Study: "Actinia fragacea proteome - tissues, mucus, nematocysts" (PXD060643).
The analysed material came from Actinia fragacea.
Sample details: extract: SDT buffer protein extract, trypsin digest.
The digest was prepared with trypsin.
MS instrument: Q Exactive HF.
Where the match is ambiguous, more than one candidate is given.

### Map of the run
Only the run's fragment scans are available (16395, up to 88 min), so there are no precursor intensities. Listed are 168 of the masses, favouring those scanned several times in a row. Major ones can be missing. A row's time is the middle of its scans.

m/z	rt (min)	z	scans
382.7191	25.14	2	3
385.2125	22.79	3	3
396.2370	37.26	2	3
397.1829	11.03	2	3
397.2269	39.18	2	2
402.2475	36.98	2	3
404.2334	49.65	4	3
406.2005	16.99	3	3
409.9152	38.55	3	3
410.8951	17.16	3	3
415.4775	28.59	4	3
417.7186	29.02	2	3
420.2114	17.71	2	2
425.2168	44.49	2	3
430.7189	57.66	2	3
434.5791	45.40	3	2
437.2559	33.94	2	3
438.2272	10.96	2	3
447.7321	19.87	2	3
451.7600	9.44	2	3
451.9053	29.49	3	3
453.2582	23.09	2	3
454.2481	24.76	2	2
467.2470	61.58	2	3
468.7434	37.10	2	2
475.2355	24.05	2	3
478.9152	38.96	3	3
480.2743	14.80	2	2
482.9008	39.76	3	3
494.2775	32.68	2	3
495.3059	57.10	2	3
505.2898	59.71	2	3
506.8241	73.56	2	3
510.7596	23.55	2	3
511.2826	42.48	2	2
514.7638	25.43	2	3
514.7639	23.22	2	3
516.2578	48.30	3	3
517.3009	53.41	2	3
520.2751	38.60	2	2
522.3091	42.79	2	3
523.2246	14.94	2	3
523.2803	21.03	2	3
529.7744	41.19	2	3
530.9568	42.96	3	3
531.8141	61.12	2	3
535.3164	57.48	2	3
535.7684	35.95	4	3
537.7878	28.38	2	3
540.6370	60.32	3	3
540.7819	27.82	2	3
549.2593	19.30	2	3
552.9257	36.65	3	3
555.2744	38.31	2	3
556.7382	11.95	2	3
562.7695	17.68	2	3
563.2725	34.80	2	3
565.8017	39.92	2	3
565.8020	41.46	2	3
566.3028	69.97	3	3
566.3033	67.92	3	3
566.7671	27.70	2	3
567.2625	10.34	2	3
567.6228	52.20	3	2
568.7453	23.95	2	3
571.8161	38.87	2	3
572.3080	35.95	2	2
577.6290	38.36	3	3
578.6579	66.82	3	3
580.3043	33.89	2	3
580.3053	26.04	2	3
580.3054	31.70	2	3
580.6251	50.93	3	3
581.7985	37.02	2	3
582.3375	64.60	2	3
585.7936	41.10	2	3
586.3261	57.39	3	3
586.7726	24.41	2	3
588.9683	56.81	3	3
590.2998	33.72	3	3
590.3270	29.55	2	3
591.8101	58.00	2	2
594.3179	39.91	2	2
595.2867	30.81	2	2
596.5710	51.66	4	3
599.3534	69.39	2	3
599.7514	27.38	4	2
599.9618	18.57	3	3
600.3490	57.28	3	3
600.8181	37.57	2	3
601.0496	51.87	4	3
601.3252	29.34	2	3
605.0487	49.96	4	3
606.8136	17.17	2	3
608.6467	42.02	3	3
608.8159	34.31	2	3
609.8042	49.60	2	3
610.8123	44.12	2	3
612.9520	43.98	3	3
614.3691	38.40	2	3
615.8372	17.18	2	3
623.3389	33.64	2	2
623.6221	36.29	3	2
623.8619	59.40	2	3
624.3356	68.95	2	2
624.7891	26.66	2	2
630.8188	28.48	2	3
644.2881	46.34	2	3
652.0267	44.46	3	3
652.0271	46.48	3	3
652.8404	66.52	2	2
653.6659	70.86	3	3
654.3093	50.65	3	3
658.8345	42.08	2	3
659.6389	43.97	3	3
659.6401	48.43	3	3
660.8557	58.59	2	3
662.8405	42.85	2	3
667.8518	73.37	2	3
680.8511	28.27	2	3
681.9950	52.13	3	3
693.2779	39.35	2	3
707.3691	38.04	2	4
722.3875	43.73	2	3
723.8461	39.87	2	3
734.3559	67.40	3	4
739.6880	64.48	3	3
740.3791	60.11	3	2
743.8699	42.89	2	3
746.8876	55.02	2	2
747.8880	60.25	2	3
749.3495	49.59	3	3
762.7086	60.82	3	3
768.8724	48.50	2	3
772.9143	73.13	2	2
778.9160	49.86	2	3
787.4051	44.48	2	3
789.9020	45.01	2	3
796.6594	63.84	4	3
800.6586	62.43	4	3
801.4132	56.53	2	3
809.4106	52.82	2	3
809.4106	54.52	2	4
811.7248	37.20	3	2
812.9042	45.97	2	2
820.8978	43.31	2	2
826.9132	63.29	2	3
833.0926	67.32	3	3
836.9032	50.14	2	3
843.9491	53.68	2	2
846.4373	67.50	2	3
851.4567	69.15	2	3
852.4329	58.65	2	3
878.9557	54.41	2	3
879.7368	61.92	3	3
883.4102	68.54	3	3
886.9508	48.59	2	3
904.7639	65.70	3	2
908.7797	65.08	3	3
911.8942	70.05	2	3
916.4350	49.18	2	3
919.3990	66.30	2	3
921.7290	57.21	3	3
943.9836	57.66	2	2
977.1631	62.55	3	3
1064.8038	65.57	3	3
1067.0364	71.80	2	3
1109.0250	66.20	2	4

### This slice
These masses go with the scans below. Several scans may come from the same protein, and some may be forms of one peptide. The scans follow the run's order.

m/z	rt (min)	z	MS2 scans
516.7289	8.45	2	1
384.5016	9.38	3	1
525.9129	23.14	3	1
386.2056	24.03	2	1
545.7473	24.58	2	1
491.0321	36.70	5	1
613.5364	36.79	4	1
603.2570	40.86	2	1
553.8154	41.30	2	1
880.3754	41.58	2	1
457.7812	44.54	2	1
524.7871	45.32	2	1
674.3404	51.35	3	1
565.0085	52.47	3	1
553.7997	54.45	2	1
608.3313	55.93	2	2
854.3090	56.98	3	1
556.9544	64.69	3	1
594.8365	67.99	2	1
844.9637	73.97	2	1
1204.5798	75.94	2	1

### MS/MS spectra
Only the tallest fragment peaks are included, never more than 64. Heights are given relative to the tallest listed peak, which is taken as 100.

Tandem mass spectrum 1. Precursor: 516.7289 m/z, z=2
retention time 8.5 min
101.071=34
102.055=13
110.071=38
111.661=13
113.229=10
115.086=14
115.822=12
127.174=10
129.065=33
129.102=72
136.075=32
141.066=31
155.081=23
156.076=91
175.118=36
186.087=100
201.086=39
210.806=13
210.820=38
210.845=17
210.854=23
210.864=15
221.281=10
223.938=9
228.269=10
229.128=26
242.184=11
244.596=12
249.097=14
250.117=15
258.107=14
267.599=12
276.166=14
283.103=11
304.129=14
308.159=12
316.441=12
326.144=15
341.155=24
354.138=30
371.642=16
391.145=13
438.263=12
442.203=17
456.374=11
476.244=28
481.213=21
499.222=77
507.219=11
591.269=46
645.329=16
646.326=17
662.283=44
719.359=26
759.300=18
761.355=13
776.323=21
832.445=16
What each peak is: {"y1+": 156.076, "y3+": 341.155, "y4+": 442.203, "y5+": 499.222, "y5++": 250.117, "y6+": 662.283, "y7+": 776.323, "y10++": 481.213, "b2+": 129.065, "b3+": 186.087, "y7-NH3+": 759.300, "b5-NH3+": 354.138, "a2+": 101.071, "immonium H": 110.071, "immonium Y": 136.075}
Ranked matches:
1) AGGANYGTGQH	99%
From: Coactosin-like protein (LOC116289870, A0A6P8HC14, Actinia tenebrosa)

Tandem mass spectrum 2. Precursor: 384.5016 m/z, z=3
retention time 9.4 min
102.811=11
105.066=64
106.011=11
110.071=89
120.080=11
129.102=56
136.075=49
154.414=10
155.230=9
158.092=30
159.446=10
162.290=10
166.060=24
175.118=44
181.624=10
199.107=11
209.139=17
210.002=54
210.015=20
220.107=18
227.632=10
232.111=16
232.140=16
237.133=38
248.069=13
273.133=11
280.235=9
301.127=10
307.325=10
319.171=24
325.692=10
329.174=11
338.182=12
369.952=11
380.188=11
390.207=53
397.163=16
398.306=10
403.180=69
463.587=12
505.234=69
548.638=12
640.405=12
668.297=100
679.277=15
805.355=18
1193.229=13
What each peak is: {"y1+": 175.118, "y2+": 232.140, "y3+": 319.171, "y4+": 390.207, "y5+": 505.234, "y6+": 668.297, "y7+": 805.355, "y7++": 403.180, "b2+": 248.069, "y1-NH3+": 158.092, "internal-VH-CO": 209.139, "internal-VH": 237.133, "internal-HY-CO": 273.133, "internal-HY": 301.127, "internal-C[Carbamidomethyl]VH": 397.163, "immonium H": 110.071, "immonium Y": 136.075}
Ranked matches:
1) SC[Carbamidomethyl]VHYDASGR	99%
From: THO complex subunit 4-like (LOC116299518, A0A6P8I7P6, Actinia tenebrosa)

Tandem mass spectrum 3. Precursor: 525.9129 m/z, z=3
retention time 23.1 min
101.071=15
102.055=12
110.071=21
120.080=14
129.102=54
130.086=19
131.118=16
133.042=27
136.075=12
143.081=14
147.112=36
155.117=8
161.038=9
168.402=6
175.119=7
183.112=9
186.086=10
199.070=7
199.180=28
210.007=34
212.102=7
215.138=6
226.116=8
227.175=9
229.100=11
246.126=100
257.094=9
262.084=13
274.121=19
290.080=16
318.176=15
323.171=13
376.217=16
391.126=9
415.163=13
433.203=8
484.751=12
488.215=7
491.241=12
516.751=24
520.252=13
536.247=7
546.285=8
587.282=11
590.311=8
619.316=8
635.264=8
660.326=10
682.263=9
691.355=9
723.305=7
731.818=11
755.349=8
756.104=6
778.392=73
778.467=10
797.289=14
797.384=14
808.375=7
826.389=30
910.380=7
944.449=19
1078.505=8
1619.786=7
What each peak is: {"y1+": 147.112, "y3+": 318.176, "y4+": 433.203, "y5+": 546.285, "y6+": 660.326, "y7+": 797.384, "y8+": 944.449, "y10++": 587.282, "y12++": 731.818, "y12+++": 488.215, "b2+": 274.121, "y1-H2O+": 129.102, "y1-NH3+": 130.086, "y12-NH3++": 723.305, "a2+": 246.126, "internal-C[Carbamidomethyl]ET": 391.126, "immonium Q": 101.071, "immonium E": 102.055, "immonium H": 110.071, "immonium F": 120.080, "immonium C(cam)": 133.042}
Ranked matches:
1) IC[Carbamidomethyl]ETQFHNIDGNK	99%
From: Heterogeneous nuclear ribonucleoprotein D-like isoform X1 (LOC116293308, A0A6P8HNI8, Actinia tenebrosa)

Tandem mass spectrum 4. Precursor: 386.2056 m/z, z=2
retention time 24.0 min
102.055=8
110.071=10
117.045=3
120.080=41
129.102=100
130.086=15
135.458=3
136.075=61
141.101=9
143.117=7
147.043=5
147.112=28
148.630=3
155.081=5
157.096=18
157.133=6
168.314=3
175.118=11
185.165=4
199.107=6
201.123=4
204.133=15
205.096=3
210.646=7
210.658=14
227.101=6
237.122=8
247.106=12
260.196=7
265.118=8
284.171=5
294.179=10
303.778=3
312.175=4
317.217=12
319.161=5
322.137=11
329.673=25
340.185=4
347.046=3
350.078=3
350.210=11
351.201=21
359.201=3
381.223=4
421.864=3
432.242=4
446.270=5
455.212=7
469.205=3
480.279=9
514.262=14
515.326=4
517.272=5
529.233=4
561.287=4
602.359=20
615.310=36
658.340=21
What each peak is: {"y1+": 147.112, "y2+": 294.179, "y3+": 351.201, "y4+": 514.262, "y5+": 615.310, "b2+": 157.096, "y1-NH3+": 130.086, "a2+": 129.102, "internal-VT": 201.123, "internal-GF": 205.096, "internal-TY-CO": 237.122, "internal-TY-H2O": 247.106, "internal-TY": 265.118, "internal-TYG": 322.137, "internal-TYGF": 469.205, "immonium F": 120.080, "immonium Y": 136.075}
Ranked matches:
1) GVTYGFK	98%
From: Large ribosomal subunit protein uL6 (LOC116300284, A0A6P8IC26, Actinia tenebrosa)

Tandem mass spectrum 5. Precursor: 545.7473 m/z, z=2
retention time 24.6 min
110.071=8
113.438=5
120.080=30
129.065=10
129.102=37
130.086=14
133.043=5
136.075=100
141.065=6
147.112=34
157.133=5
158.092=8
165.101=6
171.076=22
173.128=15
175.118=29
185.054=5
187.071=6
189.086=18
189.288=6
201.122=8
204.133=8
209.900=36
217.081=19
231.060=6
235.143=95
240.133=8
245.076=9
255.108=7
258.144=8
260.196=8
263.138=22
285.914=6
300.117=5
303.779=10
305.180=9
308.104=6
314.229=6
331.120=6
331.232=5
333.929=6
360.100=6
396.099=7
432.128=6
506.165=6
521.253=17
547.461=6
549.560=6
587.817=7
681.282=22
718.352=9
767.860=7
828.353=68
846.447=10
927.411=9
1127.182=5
What each peak is: {"y1+": 147.112, "y2+": 204.133, "y3+": 305.180, "y5+": 521.253, "y6+": 681.282, "y7+": 828.353, "y8+": 927.411, "b2+": 263.138, "y1-H2O+": 129.102, "y1-NH3+": 130.086, "a2+": 235.143, "internal-SE-CO": 189.086, "internal-SE": 217.081, "internal-FC[Carbamidomethyl]": 308.104, "immonium F": 120.080, "immonium C(cam)": 133.043, "immonium Y": 136.075}
Ranked matches:
1) YVFC[Carbamidomethyl]SETGK	99%
From: non-specific serine/threonine protein kinase (LOC116293636, A0A6P8HKP4, Actinia tenebrosa)

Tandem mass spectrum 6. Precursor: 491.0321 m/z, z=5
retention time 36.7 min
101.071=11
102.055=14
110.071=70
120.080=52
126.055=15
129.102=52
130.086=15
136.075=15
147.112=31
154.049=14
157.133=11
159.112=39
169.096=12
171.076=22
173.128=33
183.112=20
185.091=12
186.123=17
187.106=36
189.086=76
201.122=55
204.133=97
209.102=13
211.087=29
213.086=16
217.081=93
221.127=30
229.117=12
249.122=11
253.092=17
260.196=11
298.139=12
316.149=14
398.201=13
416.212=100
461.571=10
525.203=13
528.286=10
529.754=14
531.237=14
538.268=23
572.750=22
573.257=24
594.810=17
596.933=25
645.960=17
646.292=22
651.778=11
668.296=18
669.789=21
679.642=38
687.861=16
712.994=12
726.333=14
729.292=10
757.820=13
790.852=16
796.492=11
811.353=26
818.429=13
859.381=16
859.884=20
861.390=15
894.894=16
What each peak is: {"y1+": 147.112, "y2+": 204.133, "y4+": 416.212, "y5+": 531.237, "y6+": 668.296, "y11++": 572.750, "y13++": 669.789, "y14++": 726.333, "y15++": 790.852, "y16++": 859.381, "y16+++": 573.257, "y17++": 894.894, "y17+++": 596.933, "y18+++": 645.960, "y19+++": 679.642, "b2+": 187.106, "b3+": 316.149, "y1-H2O+": 129.102, "y1-NH3+": 130.086, "y2-H2O+": 186.123, "y4-H2O+": 398.201, "b2-H2O+": 169.096, "b3-H2O+": 298.139, "a2+": 159.112, "internal-VT-CO": 173.128, "internal-VT-H2O": 183.112, "internal-DP-CO": 185.091, "internal-SE-CO": 189.086, "internal-VT": 201.122, "internal-AH": 209.102, "internal-DP": 213.086, "internal-SE": 217.081, "internal-TF-CO": 221.127, "internal-EV": 229.117, "internal-TF": 249.122, "internal-HD": 253.092, "immonium Q": 101.071, "immonium E": 102.055, "immonium H": 110.071, "immonium F": 120.080, "y18+++ M+1": 646.292, "y16++ M+1": 859.884}
Ranked matches:
1) VSEVTFAHELGHGFGSQHDPDGK	99%
From: ADAM10 endopeptidase (LOC116291980, A0A6P8HQW9, Actinia tenebrosa)

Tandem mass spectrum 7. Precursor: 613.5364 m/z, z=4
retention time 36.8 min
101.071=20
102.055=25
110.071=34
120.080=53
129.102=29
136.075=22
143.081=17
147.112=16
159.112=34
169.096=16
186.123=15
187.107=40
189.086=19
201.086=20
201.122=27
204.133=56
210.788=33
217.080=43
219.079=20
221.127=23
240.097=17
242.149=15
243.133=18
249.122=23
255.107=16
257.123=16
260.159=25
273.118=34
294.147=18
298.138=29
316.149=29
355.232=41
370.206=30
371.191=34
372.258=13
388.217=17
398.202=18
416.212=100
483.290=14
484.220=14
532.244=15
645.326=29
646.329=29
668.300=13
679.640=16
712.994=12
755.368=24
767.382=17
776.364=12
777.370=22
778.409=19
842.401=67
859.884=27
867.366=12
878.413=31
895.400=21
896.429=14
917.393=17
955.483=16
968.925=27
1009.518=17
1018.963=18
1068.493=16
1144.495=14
The same neutral mass as scan 6, at another charge and at about the same time. The peaks in common include that scan's b2+, b3+, y1+, y2+, y4+, y6+ and y19+++.
What each peak is: {"y1+": 147.112, "y2+": 204.133, "y4+": 416.212, "y6+": 668.300, "y11+": 1144.495, "y19++": 1018.963, "y19+++": 679.640, "y20++": 1068.493, "b2+": 187.107, "b3+": 316.149, "y1-H2O+": 129.102, "y2-H2O+": 186.123, "y4-H2O+": 398.202, "b2-H2O+": 169.096, "b3-H2O+": 298.138, "b6-H2O+": 645.326, "a2+": 159.112, "internal-GSQ-H2O": 255.107, "internal-GSQ": 273.118, "immonium Q": 101.071, "immonium E": 102.055, "immonium H": 110.071, "immonium F": 120.080}
Ranked matches:
1) VSEVTFAHELGHGFGSQHDPDGK	90%
From: ADAM10 endopeptidase (LOC116291980, A0A6P8HQW9, Actinia tenebrosa)

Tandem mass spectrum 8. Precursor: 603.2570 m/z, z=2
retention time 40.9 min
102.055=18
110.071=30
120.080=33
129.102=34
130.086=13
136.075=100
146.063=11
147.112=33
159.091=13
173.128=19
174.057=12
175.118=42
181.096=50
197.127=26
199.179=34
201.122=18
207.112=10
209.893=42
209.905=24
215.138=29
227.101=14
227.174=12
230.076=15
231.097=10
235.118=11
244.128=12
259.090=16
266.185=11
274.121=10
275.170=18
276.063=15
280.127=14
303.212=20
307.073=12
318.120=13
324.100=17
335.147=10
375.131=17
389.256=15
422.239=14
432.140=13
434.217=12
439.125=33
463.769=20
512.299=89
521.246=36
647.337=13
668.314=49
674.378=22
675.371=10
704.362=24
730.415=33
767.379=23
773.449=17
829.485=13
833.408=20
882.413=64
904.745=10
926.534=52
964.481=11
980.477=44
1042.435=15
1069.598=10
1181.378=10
What each peak is: {"y1+": 175.118, "y2+": 335.147, "y3+": 434.217, "y4+": 521.246, "y5+": 668.314, "y6+": 767.379, "y7+": 882.413, "y8+": 1042.435, "b2+": 324.100, "b3+": 439.125, "y2-NH3+": 318.120, "internal-C[Carbamidomethyl]DV": 375.131, "immonium F": 120.080, "immonium Y": 136.075}
Ranked matches:
1) YC[Carbamidomethyl]DVFSVC[Carbamidomethyl]R	99%
From: ADAM10 endopeptidase (LOC116291980, A0A6P8HQW9, Actinia tenebrosa)

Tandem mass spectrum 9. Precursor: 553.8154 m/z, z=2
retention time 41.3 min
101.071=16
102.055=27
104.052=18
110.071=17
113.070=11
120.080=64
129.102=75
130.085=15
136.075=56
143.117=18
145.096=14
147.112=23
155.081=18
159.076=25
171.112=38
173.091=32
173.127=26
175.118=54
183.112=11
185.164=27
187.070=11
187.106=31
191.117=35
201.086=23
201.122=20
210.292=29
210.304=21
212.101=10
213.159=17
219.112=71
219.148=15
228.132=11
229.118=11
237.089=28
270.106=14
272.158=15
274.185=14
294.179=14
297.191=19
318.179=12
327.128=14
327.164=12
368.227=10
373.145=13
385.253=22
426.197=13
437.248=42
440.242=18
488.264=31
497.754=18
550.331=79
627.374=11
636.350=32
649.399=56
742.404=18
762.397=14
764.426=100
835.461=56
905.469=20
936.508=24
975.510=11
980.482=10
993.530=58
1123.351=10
What each peak is: {"y1+": 175.118, "y2+": 274.185, "y3+": 437.248, "y4+": 550.331, "y5+": 649.399, "y6+": 764.426, "y7+": 835.461, "y8+": 936.508, "y9+": 993.530, "b2+": 171.112, "b3+": 272.158, "y9-H2O+": 975.510, "y9-H2O++": 488.264, "a2+": 143.117, "immonium Y": 136.075}
Ranked matches:
1) LGTADVIYVR	99%
From: THO complex subunit 4-like (LOC116299518, A0A6P8I7P6, Actinia tenebrosa)

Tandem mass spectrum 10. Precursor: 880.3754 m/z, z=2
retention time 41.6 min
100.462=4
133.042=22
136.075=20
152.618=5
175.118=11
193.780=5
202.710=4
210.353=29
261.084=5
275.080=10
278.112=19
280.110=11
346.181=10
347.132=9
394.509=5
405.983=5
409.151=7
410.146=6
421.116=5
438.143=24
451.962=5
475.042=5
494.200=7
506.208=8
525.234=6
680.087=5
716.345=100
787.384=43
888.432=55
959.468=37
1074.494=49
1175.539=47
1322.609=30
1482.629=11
What each peak is: {"y1+": 175.118, "y3+": 346.181, "y4+": 506.208, "y6+": 716.345, "y7+": 787.384, "y8+": 888.432, "y9+": 959.468, "y10+": 1074.494, "y11+": 1175.539, "y12+": 1322.609, "y13+": 1482.629, "b2+": 278.112, "b3+": 438.143, "b2-NH3+": 261.084, "b3-NH3+": 421.116, "a3+": 410.146, "internal-NC[Carbamidomethyl]": 275.080, "internal-C[Carbamidomethyl]FT": 409.151, "immonium C(cam)": 133.042, "immonium Y": 136.075}
Ranked matches:
1) YNC[Carbamidomethyl]FTDATAPIC[Carbamidomethyl]GNR	90%
From: ADAM10 endopeptidase (LOC116291980, A0A6P8HQW9, Actinia tenebrosa)

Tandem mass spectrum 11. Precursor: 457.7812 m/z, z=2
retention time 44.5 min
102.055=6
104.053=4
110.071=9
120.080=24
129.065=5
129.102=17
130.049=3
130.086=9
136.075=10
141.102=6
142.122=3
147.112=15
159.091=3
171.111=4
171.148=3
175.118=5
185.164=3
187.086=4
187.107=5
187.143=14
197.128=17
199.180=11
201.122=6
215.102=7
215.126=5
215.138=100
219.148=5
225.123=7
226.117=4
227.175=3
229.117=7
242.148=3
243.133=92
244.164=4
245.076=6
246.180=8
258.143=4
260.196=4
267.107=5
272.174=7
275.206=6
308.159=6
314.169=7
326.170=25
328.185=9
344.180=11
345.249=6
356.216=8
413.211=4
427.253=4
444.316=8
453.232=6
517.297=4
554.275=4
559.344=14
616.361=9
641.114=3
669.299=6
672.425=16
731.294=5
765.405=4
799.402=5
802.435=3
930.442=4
What each peak is: {"y1+": 147.112, "y2+": 246.180, "y3+": 345.249, "y4+": 444.316, "y5+": 559.344, "y6+": 672.425, "b2+": 243.133, "b3+": 356.216, "y1-H2O+": 129.102, "y1-NH3+": 130.086, "b2-H2O+": 225.123, "b4-H2O+": 453.232, "a1+": 102.055, "a2+": 215.138, "internal-DV-CO": 187.107, "internal-IL-CO": 199.180, "internal-LD-CO": 201.122, "internal-DV": 215.102, "internal-IL": 227.175, "internal-LD": 229.117, "internal-DVV": 314.169, "internal-LDV": 328.185, "internal-LDVV": 427.253}
Ranked matches:
1) EILDVVVK	99%
From: protein-histidine N-methyltransferase (LOC116306806, A0A6P8IZ25, Actinia tenebrosa)

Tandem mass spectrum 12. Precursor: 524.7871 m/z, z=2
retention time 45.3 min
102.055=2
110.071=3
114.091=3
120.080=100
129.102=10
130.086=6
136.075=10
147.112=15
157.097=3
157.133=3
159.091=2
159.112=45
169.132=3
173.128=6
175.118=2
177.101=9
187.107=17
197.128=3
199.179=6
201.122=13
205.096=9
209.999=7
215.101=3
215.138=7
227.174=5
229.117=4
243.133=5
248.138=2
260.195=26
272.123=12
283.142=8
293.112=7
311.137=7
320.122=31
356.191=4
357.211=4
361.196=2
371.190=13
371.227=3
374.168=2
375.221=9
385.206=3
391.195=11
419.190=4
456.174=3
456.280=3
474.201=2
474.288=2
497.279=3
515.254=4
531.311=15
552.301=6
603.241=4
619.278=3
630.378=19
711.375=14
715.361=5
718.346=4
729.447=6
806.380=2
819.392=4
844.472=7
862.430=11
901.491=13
What each peak is: {"y1+": 147.112, "y2+": 260.195, "y3+": 375.221, "y4+": 474.288, "y5+": 531.311, "y6+": 630.378, "y7+": 729.447, "y8+": 844.472, "y9+": 901.491, "b2+": 205.096, "b3+": 320.122, "b4+": 419.190, "y1-H2O+": 129.102, "y1-NH3+": 130.086, "y3-H2O+": 357.211, "y4-H2O+": 456.280, "a2+": 177.101, "a4+": 391.195, "internal-VG": 157.097, "internal-DV-CO": 187.107, "internal-DI-CO": 201.122, "internal-DV": 215.101, "internal-DI": 229.117, "internal-GDV": 272.123, "internal-GDVV": 371.190, "internal-GVDI": 385.206, "immonium F": 120.080}
Ranked matches:
1) FGDVVGVDIK	99%
From: Heterogeneous nuclear ribonucleoprotein D-like isoform X1 (LOC116293308, A0A6P8HNI8, Actinia tenebrosa)

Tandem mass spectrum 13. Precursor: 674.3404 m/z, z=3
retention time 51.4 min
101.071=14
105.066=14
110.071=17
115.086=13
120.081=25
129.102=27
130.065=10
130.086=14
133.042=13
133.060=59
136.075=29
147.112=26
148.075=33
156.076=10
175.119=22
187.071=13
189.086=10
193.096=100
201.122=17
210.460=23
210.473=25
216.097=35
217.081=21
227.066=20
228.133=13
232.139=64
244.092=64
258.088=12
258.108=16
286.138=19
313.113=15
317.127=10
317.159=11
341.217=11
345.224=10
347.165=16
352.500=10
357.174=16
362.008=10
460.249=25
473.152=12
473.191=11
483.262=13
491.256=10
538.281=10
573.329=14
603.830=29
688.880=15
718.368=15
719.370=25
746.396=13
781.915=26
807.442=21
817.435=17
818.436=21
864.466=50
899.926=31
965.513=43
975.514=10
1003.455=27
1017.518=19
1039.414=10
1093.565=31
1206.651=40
What each peak is: {"y1+": 175.119, "y2+": 232.139, "y3+": 347.165, "y4+": 460.249, "y5+": 573.329, "y7+": 807.442, "y8+": 864.466, "y9+": 965.513, "y9++": 483.262, "y10+": 1093.565, "y11+": 1206.651, "y11++": 603.830, "y13++": 688.880, "y14++": 746.396, "y15++": 781.915, "b2+": 244.092, "y10-H2O++": 538.281, "b2-NH3+": 227.066, "b3-H2O+": 313.113, "a2+": 216.097, "internal-AD": 187.071, "internal-ADA": 258.108, "internal-DAV": 286.138, "internal-VLQ": 341.217, "internal-ADAV": 357.174, "immonium Q": 101.071, "immonium H": 110.071}
Ranked matches:
1) DQSQADAVLQTGPHILDGR	99%
From: Heterogeneous nuclear ribonucleoprotein D-like isoform X1 (LOC116293308, A0A6P8HNI8, Actinia tenebrosa)

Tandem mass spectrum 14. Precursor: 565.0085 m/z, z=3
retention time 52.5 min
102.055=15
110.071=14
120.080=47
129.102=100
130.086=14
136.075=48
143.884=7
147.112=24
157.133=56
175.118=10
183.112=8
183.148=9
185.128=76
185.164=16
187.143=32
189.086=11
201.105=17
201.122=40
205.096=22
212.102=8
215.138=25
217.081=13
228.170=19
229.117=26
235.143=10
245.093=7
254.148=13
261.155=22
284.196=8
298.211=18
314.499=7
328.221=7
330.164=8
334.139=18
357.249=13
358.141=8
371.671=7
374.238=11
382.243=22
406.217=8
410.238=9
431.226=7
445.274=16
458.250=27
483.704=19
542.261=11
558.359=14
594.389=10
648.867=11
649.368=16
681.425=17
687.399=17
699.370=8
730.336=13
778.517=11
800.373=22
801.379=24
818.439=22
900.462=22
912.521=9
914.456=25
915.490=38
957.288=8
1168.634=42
What each peak is: {"y1+": 147.112, "y2+": 261.155, "y3+": 374.238, "y4+": 445.274, "y5+": 558.359, "y6+": 687.399, "y7+": 818.439, "y8+": 915.490, "y8++": 458.250, "y11+": 1168.634, "y12++": 648.867, "b2+": 185.128, "b3+": 298.211, "b8+": 778.517, "y1-H2O+": 129.102, "y1-NH3+": 130.086, "a2+": 157.133, "internal-PGV": 254.148, "internal-AIV": 284.196, "internal-PME": 358.141, "internal-VKPG": 382.243, "internal-PMEIA": 542.261, "immonium E": 102.055, "y12++ M+1": 649.368}
Ranked matches:
1) IAIVKPGVPMEIALNK	99%
From: Hypoxia up-regulated protein 1 (LOC116293091, A0A6P8HUR4, Actinia tenebrosa)

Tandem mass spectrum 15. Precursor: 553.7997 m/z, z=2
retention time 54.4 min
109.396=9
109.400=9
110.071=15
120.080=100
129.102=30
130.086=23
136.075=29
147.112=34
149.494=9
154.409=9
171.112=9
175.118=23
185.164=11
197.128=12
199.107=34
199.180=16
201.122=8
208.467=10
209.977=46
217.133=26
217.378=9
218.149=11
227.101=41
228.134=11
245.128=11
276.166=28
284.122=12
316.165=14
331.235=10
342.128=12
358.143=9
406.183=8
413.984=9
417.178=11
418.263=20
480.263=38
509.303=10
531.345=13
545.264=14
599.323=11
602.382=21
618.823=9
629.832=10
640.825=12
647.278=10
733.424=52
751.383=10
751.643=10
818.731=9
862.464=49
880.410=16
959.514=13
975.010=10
What each peak is: {"y1+": 147.112, "y2+": 218.149, "y3+": 331.235, "y4+": 418.263, "y5+": 531.345, "y6+": 602.382, "y7+": 733.424, "y8+": 862.464, "y9+": 959.514, "y9++": 480.263, "b2+": 245.128, "y1-H2O+": 129.102, "y1-NH3+": 130.086, "y2-NH3+": 201.122, "a2+": 217.133, "internal-PE-CO": 199.107, "internal-PE": 227.101, "internal-MAL": 316.165, "internal-PEM": 358.143, "immonium F": 120.080}
Ranked matches:
1) FPEMALSLAK	99%
From: Deaminated glutathione amidase-like (LOC116294872, A0A6P8I0L1, Actinia tenebrosa)

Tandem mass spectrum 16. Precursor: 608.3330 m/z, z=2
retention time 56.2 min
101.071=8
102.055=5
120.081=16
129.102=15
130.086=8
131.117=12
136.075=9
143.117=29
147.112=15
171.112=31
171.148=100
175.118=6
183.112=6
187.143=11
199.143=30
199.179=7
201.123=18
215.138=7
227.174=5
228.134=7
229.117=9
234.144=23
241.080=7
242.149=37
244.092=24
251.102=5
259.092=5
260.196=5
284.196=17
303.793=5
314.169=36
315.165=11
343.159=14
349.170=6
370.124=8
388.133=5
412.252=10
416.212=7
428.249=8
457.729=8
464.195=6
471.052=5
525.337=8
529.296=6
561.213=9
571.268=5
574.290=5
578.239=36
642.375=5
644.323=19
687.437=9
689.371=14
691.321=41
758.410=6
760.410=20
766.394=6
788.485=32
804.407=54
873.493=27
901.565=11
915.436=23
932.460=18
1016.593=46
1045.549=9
What each peak is: {"y1+": 147.112, "y2+": 234.144, "y3+": 349.170, "y4+": 464.195, "y5+": 578.239, "y6+": 691.321, "y7+": 804.407, "y8+": 932.460, "y9+": 1045.549, "b2+": 171.112, "b3+": 284.196, "b4+": 412.252, "b5+": 525.337, "y1-H2O+": 129.102, "y1-NH3+": 130.086, "y5-NH3+": 561.213, "y8-NH3+": 915.436, "y8-H2O++": 457.729, "a2+": 143.117, "internal-IND": 343.159, "immonium Q": 101.071}
Ranked matches:
1) GLLQLINDDSK	99%
From: 15-hydroxyprostaglandin dehydrogenase [NAD(+)] (LOC116289813, A0A6P8H836, Actinia tenebrosa)

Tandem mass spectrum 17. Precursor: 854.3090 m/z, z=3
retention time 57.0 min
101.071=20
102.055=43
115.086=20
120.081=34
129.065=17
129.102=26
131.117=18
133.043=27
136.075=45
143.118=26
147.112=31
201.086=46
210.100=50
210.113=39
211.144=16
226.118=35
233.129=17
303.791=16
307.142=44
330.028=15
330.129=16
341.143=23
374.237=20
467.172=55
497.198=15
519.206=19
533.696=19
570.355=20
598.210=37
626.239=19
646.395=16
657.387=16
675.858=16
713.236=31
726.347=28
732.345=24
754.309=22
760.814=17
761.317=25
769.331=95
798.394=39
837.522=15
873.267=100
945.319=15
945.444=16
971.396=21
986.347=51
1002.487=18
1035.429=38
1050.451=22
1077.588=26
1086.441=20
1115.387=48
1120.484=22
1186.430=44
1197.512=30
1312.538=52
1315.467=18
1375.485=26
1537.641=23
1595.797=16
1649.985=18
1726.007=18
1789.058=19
What each peak is: {"y1+": 147.112, "y2+": 307.142, "y3+": 467.172, "y4+": 598.210, "y5+": 713.236, "y6+": 873.267, "y7+": 986.347, "y8+": 1115.387, "y9+": 1186.430, "y10+": 1315.467, "b4+": 497.198, "b5+": 626.239, "b11+": 1375.485, "y1-H2O+": 129.102, "internal-EAE": 330.129, "immonium Q": 101.071, "immonium E": 102.055, "immonium F": 120.081, "immonium C(cam)": 133.043, "immonium Y": 136.075}
Ranked matches:
1) YGFEEC[Carbamidomethyl]QC[Carbamidomethyl]TAEAELC[Carbamidomethyl]DMC[Carbamidomethyl]C[Carbamidomethyl]K	99%
From: ADAM10 endopeptidase (LOC116291980, A0A6P8HQW9, Actinia tenebrosa)

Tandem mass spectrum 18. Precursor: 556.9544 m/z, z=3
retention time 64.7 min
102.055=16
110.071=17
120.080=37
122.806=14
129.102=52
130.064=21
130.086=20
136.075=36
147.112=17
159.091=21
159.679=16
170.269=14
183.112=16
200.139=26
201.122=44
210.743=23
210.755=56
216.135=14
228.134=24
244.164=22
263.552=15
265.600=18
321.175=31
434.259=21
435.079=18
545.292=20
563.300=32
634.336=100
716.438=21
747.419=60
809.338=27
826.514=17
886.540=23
What each peak is: {"y1+": 147.112, "y3+": 321.175, "y4+": 434.259, "y5+": 563.300, "y6+": 634.336, "y7+": 747.419, "b6+": 809.338, "y1-H2O+": 129.102, "y1-NH3+": 130.086, "y2-H2O+": 216.135, "y5-H2O+": 545.292, "internal-SL-H2O": 183.112, "internal-SL": 201.122, "immonium E": 102.055, "immonium Y": 136.075, "immonium W": 159.091}
Ranked matches:
1) YKEWDSLLAELSSK	99%
From: non-specific serine/threonine protein kinase (LOC116293636, A0A6P8HKP4, Actinia tenebrosa)

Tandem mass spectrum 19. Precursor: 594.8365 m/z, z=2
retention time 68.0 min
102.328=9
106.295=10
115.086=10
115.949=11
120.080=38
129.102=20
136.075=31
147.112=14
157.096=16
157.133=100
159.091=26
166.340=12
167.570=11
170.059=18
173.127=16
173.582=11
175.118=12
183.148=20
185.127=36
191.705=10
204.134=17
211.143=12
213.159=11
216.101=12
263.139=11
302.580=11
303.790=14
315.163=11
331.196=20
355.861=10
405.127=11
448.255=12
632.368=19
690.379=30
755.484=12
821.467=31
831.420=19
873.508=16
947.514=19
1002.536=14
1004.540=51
What each peak is: {"y1+": 147.112, "y2+": 204.134, "y4+": 448.255, "y6+": 690.379, "y9+": 947.514, "y10+": 1004.540, "b2+": 185.127, "y1-H2O+": 129.102, "a2+": 157.133, "internal-LGSG": 315.163}
Ranked matches:
1) ALGSGLLEMLGK	99%
From: Anoctamin (LOC116308792, A0A6P8J5Z0, Actinia tenebrosa)

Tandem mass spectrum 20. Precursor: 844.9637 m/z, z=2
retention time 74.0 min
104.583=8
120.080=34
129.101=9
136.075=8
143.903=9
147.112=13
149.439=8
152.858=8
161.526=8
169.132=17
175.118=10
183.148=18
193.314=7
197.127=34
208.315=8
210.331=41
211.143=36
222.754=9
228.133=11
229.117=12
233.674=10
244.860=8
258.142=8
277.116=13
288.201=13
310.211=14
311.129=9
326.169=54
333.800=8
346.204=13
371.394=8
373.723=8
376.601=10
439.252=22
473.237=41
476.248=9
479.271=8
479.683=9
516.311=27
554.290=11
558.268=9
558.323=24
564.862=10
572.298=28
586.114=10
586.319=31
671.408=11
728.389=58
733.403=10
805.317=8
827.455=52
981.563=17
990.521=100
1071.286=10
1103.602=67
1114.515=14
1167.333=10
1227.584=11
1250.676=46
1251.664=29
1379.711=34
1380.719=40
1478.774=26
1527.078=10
What each peak is: {"y1+": 175.118, "y2+": 288.201, "y4+": 516.311, "y6+": 728.389, "y7+": 827.455, "y8+": 990.521, "y9+": 1103.602, "y10+": 1250.676, "y11+": 1379.711, "y12+": 1478.774, "b2+": 211.143, "b3+": 310.211, "b4+": 439.252, "b5+": 586.319, "a2+": 183.148, "a5+": 558.323, "internal-PV-CO": 169.132, "internal-PV": 197.127, "internal-VE": 229.117, "internal-EF": 277.116, "internal-PVE": 326.169, "internal-PVEF": 473.237, "immonium F": 120.080, "immonium Y": 136.075, "y11+ M+1": 1380.719}
Ranked matches:
1) IPVEFIYVPDEVIR	99%
From: Uncharacterized protein LOC116305686 isoform X1 (LOC116305686, A0A6P8J109, Actinia tenebrosa)

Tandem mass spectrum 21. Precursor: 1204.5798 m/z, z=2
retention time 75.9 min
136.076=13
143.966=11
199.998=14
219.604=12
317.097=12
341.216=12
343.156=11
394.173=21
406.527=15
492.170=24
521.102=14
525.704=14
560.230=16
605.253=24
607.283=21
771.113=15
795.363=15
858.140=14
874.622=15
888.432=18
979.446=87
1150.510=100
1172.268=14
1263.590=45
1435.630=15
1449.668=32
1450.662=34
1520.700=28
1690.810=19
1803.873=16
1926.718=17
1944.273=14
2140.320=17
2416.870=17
What each peak is: {"y3+": 394.173, "y6+": 607.283, "y8+": 795.363, "y10+": 979.446, "y12+": 1150.510, "y13+": 1263.590, "y14+": 1449.668, "y15+": 1520.700, "y17+": 1690.810, "b5+": 492.170, "b6+": 605.253, "b9+": 888.432, "internal-GGIL": 341.216, "internal-DGGI": 343.156, "y14+ M+1": 1450.662}
Ranked matches:
1) DFDGGILGLAWIGNPSSTGGVC[Carbamidomethyl]SK	90%
From: ADAM10 endopeptidase (LOC116291980, A0A6P8HQW9, Actinia tenebrosa)

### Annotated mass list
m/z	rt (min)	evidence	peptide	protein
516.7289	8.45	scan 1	AGGANYGTGQH	Coactosin-like protein (A0A6P8HC14)
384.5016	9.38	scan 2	SC[Carbamidomethyl]VHYDASGR	THO complex subunit 4-like (A0A6P8I7P6)
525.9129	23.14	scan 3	IC[Carbamidomethyl]ETQFHNIDGNK	Heterogeneous nuclear ribonucleoprotein D-like isoform X1 (A0A6P8HNI8)
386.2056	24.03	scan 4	GVTYGFK	Large ribosomal subunit protein uL6 (A0A6P8IC26)
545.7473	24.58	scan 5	YVFC[Carbamidomethyl]SETGK	non-specific serine/threonine protein kinase (A0A6P8HKP4)
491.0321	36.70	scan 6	VSEVTFAHELGHGFGSQHDPDGK	ADAM10 endopeptidase (A0A6P8HQW9)
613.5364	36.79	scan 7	VSEVTFAHELGHGFGSQHDPDGK	ADAM10 endopeptidase (A0A6P8HQW9)
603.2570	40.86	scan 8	YC[Carbamidomethyl]DVFSVC[Carbamidomethyl]R	ADAM10 endopeptidase (A0A6P8HQW9)
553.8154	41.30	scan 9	LGTADVIYVR	THO complex subunit 4-like (A0A6P8I7P6)
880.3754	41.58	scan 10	YNC[Carbamidomethyl]FTDATAPIC[Carbamidomethyl]GNR	ADAM10 endopeptidase (A0A6P8HQW9)
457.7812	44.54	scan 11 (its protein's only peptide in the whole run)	EILDVVVK	protein-histidine N-methyltransferase (A0A6P8IZ25) (rests on one peptide)
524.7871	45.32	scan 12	FGDVVGVDIK	Heterogeneous nuclear ribonucleoprotein D-like isoform X1 (A0A6P8HNI8)
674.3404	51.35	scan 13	DQSQADAVLQTGPHILDGR	Heterogeneous nuclear ribonucleoprotein D-like isoform X1 (A0A6P8HNI8)
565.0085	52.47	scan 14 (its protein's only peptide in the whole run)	IAIVKPGVPMEIALNK	Hypoxia up-regulated protein 1 (A0A6P8HUR4) (rests on one peptide)
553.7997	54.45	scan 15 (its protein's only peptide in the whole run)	FPEMALSLAK	Deaminated glutathione amidase-like (A0A6P8I0L1) (rests on one peptide)
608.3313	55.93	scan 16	GLLQLINDDSK	15-hydroxyprostaglandin dehydrogenase [NAD(+)] (A0A6P8H836)
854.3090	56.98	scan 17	YGFEEC[Carbamidomethyl]QC[Carbamidomethyl]TAEAELC[Carbamidomethyl]DMC[Carbamidomethyl]C[Carbamidomethyl]K	ADAM10 endopeptidase (A0A6P8HQW9)
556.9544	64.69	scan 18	YKEWDSLLAELSSK	non-specific serine/threonine protein kinase (A0A6P8HKP4)
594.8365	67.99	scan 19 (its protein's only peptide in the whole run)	ALGSGLLEMLGK	Anoctamin (A0A6P8J5Z0) (rests on one peptide)
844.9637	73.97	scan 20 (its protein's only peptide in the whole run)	IPVEFIYVPDEVIR	Uncharacterized protein LOC116305686 isoform X1 (A0A6P8J109) (rests on one peptide)
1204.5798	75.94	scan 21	DFDGGILGLAWIGNPSSTGGVC[Carbamidomethyl]SK	ADAM10 endopeptidase (A0A6P8HQW9)

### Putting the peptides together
- Scans 2 and 9: 2 peptides of THO complex subunit 4-like (LOC116299518, A0A6P8I7P6, Actinia tenebrosa). These scans cover residues 124-133 and 135-144 of its 255 residues.
- Scans 3, 12 and 13: 3 peptides of Heterogeneous nuclear ribonucleoprotein D-like isoform X1 (LOC116293308, A0A6P8HNI8, Actinia tenebrosa). These scans cover residues 52-61, 79-97 and 175-187 of its 367 residues.
- Scans 5 and 18: 2 peptides of non-specific serine/threonine protein kinase (LOC116293636, A0A6P8HKP4, Actinia tenebrosa). These scans cover residues 70-83 and 93-101 of its 1114 residues.
- Scans 6, 7, 8, 10, 17 and 21: 5 peptides of ADAM10 endopeptidase (LOC116291980, A0A6P8HQW9, Actinia tenebrosa). These scans cover residues 309-332, 362-384, 431-445, 557-576 and 614-622 of its 723 residues.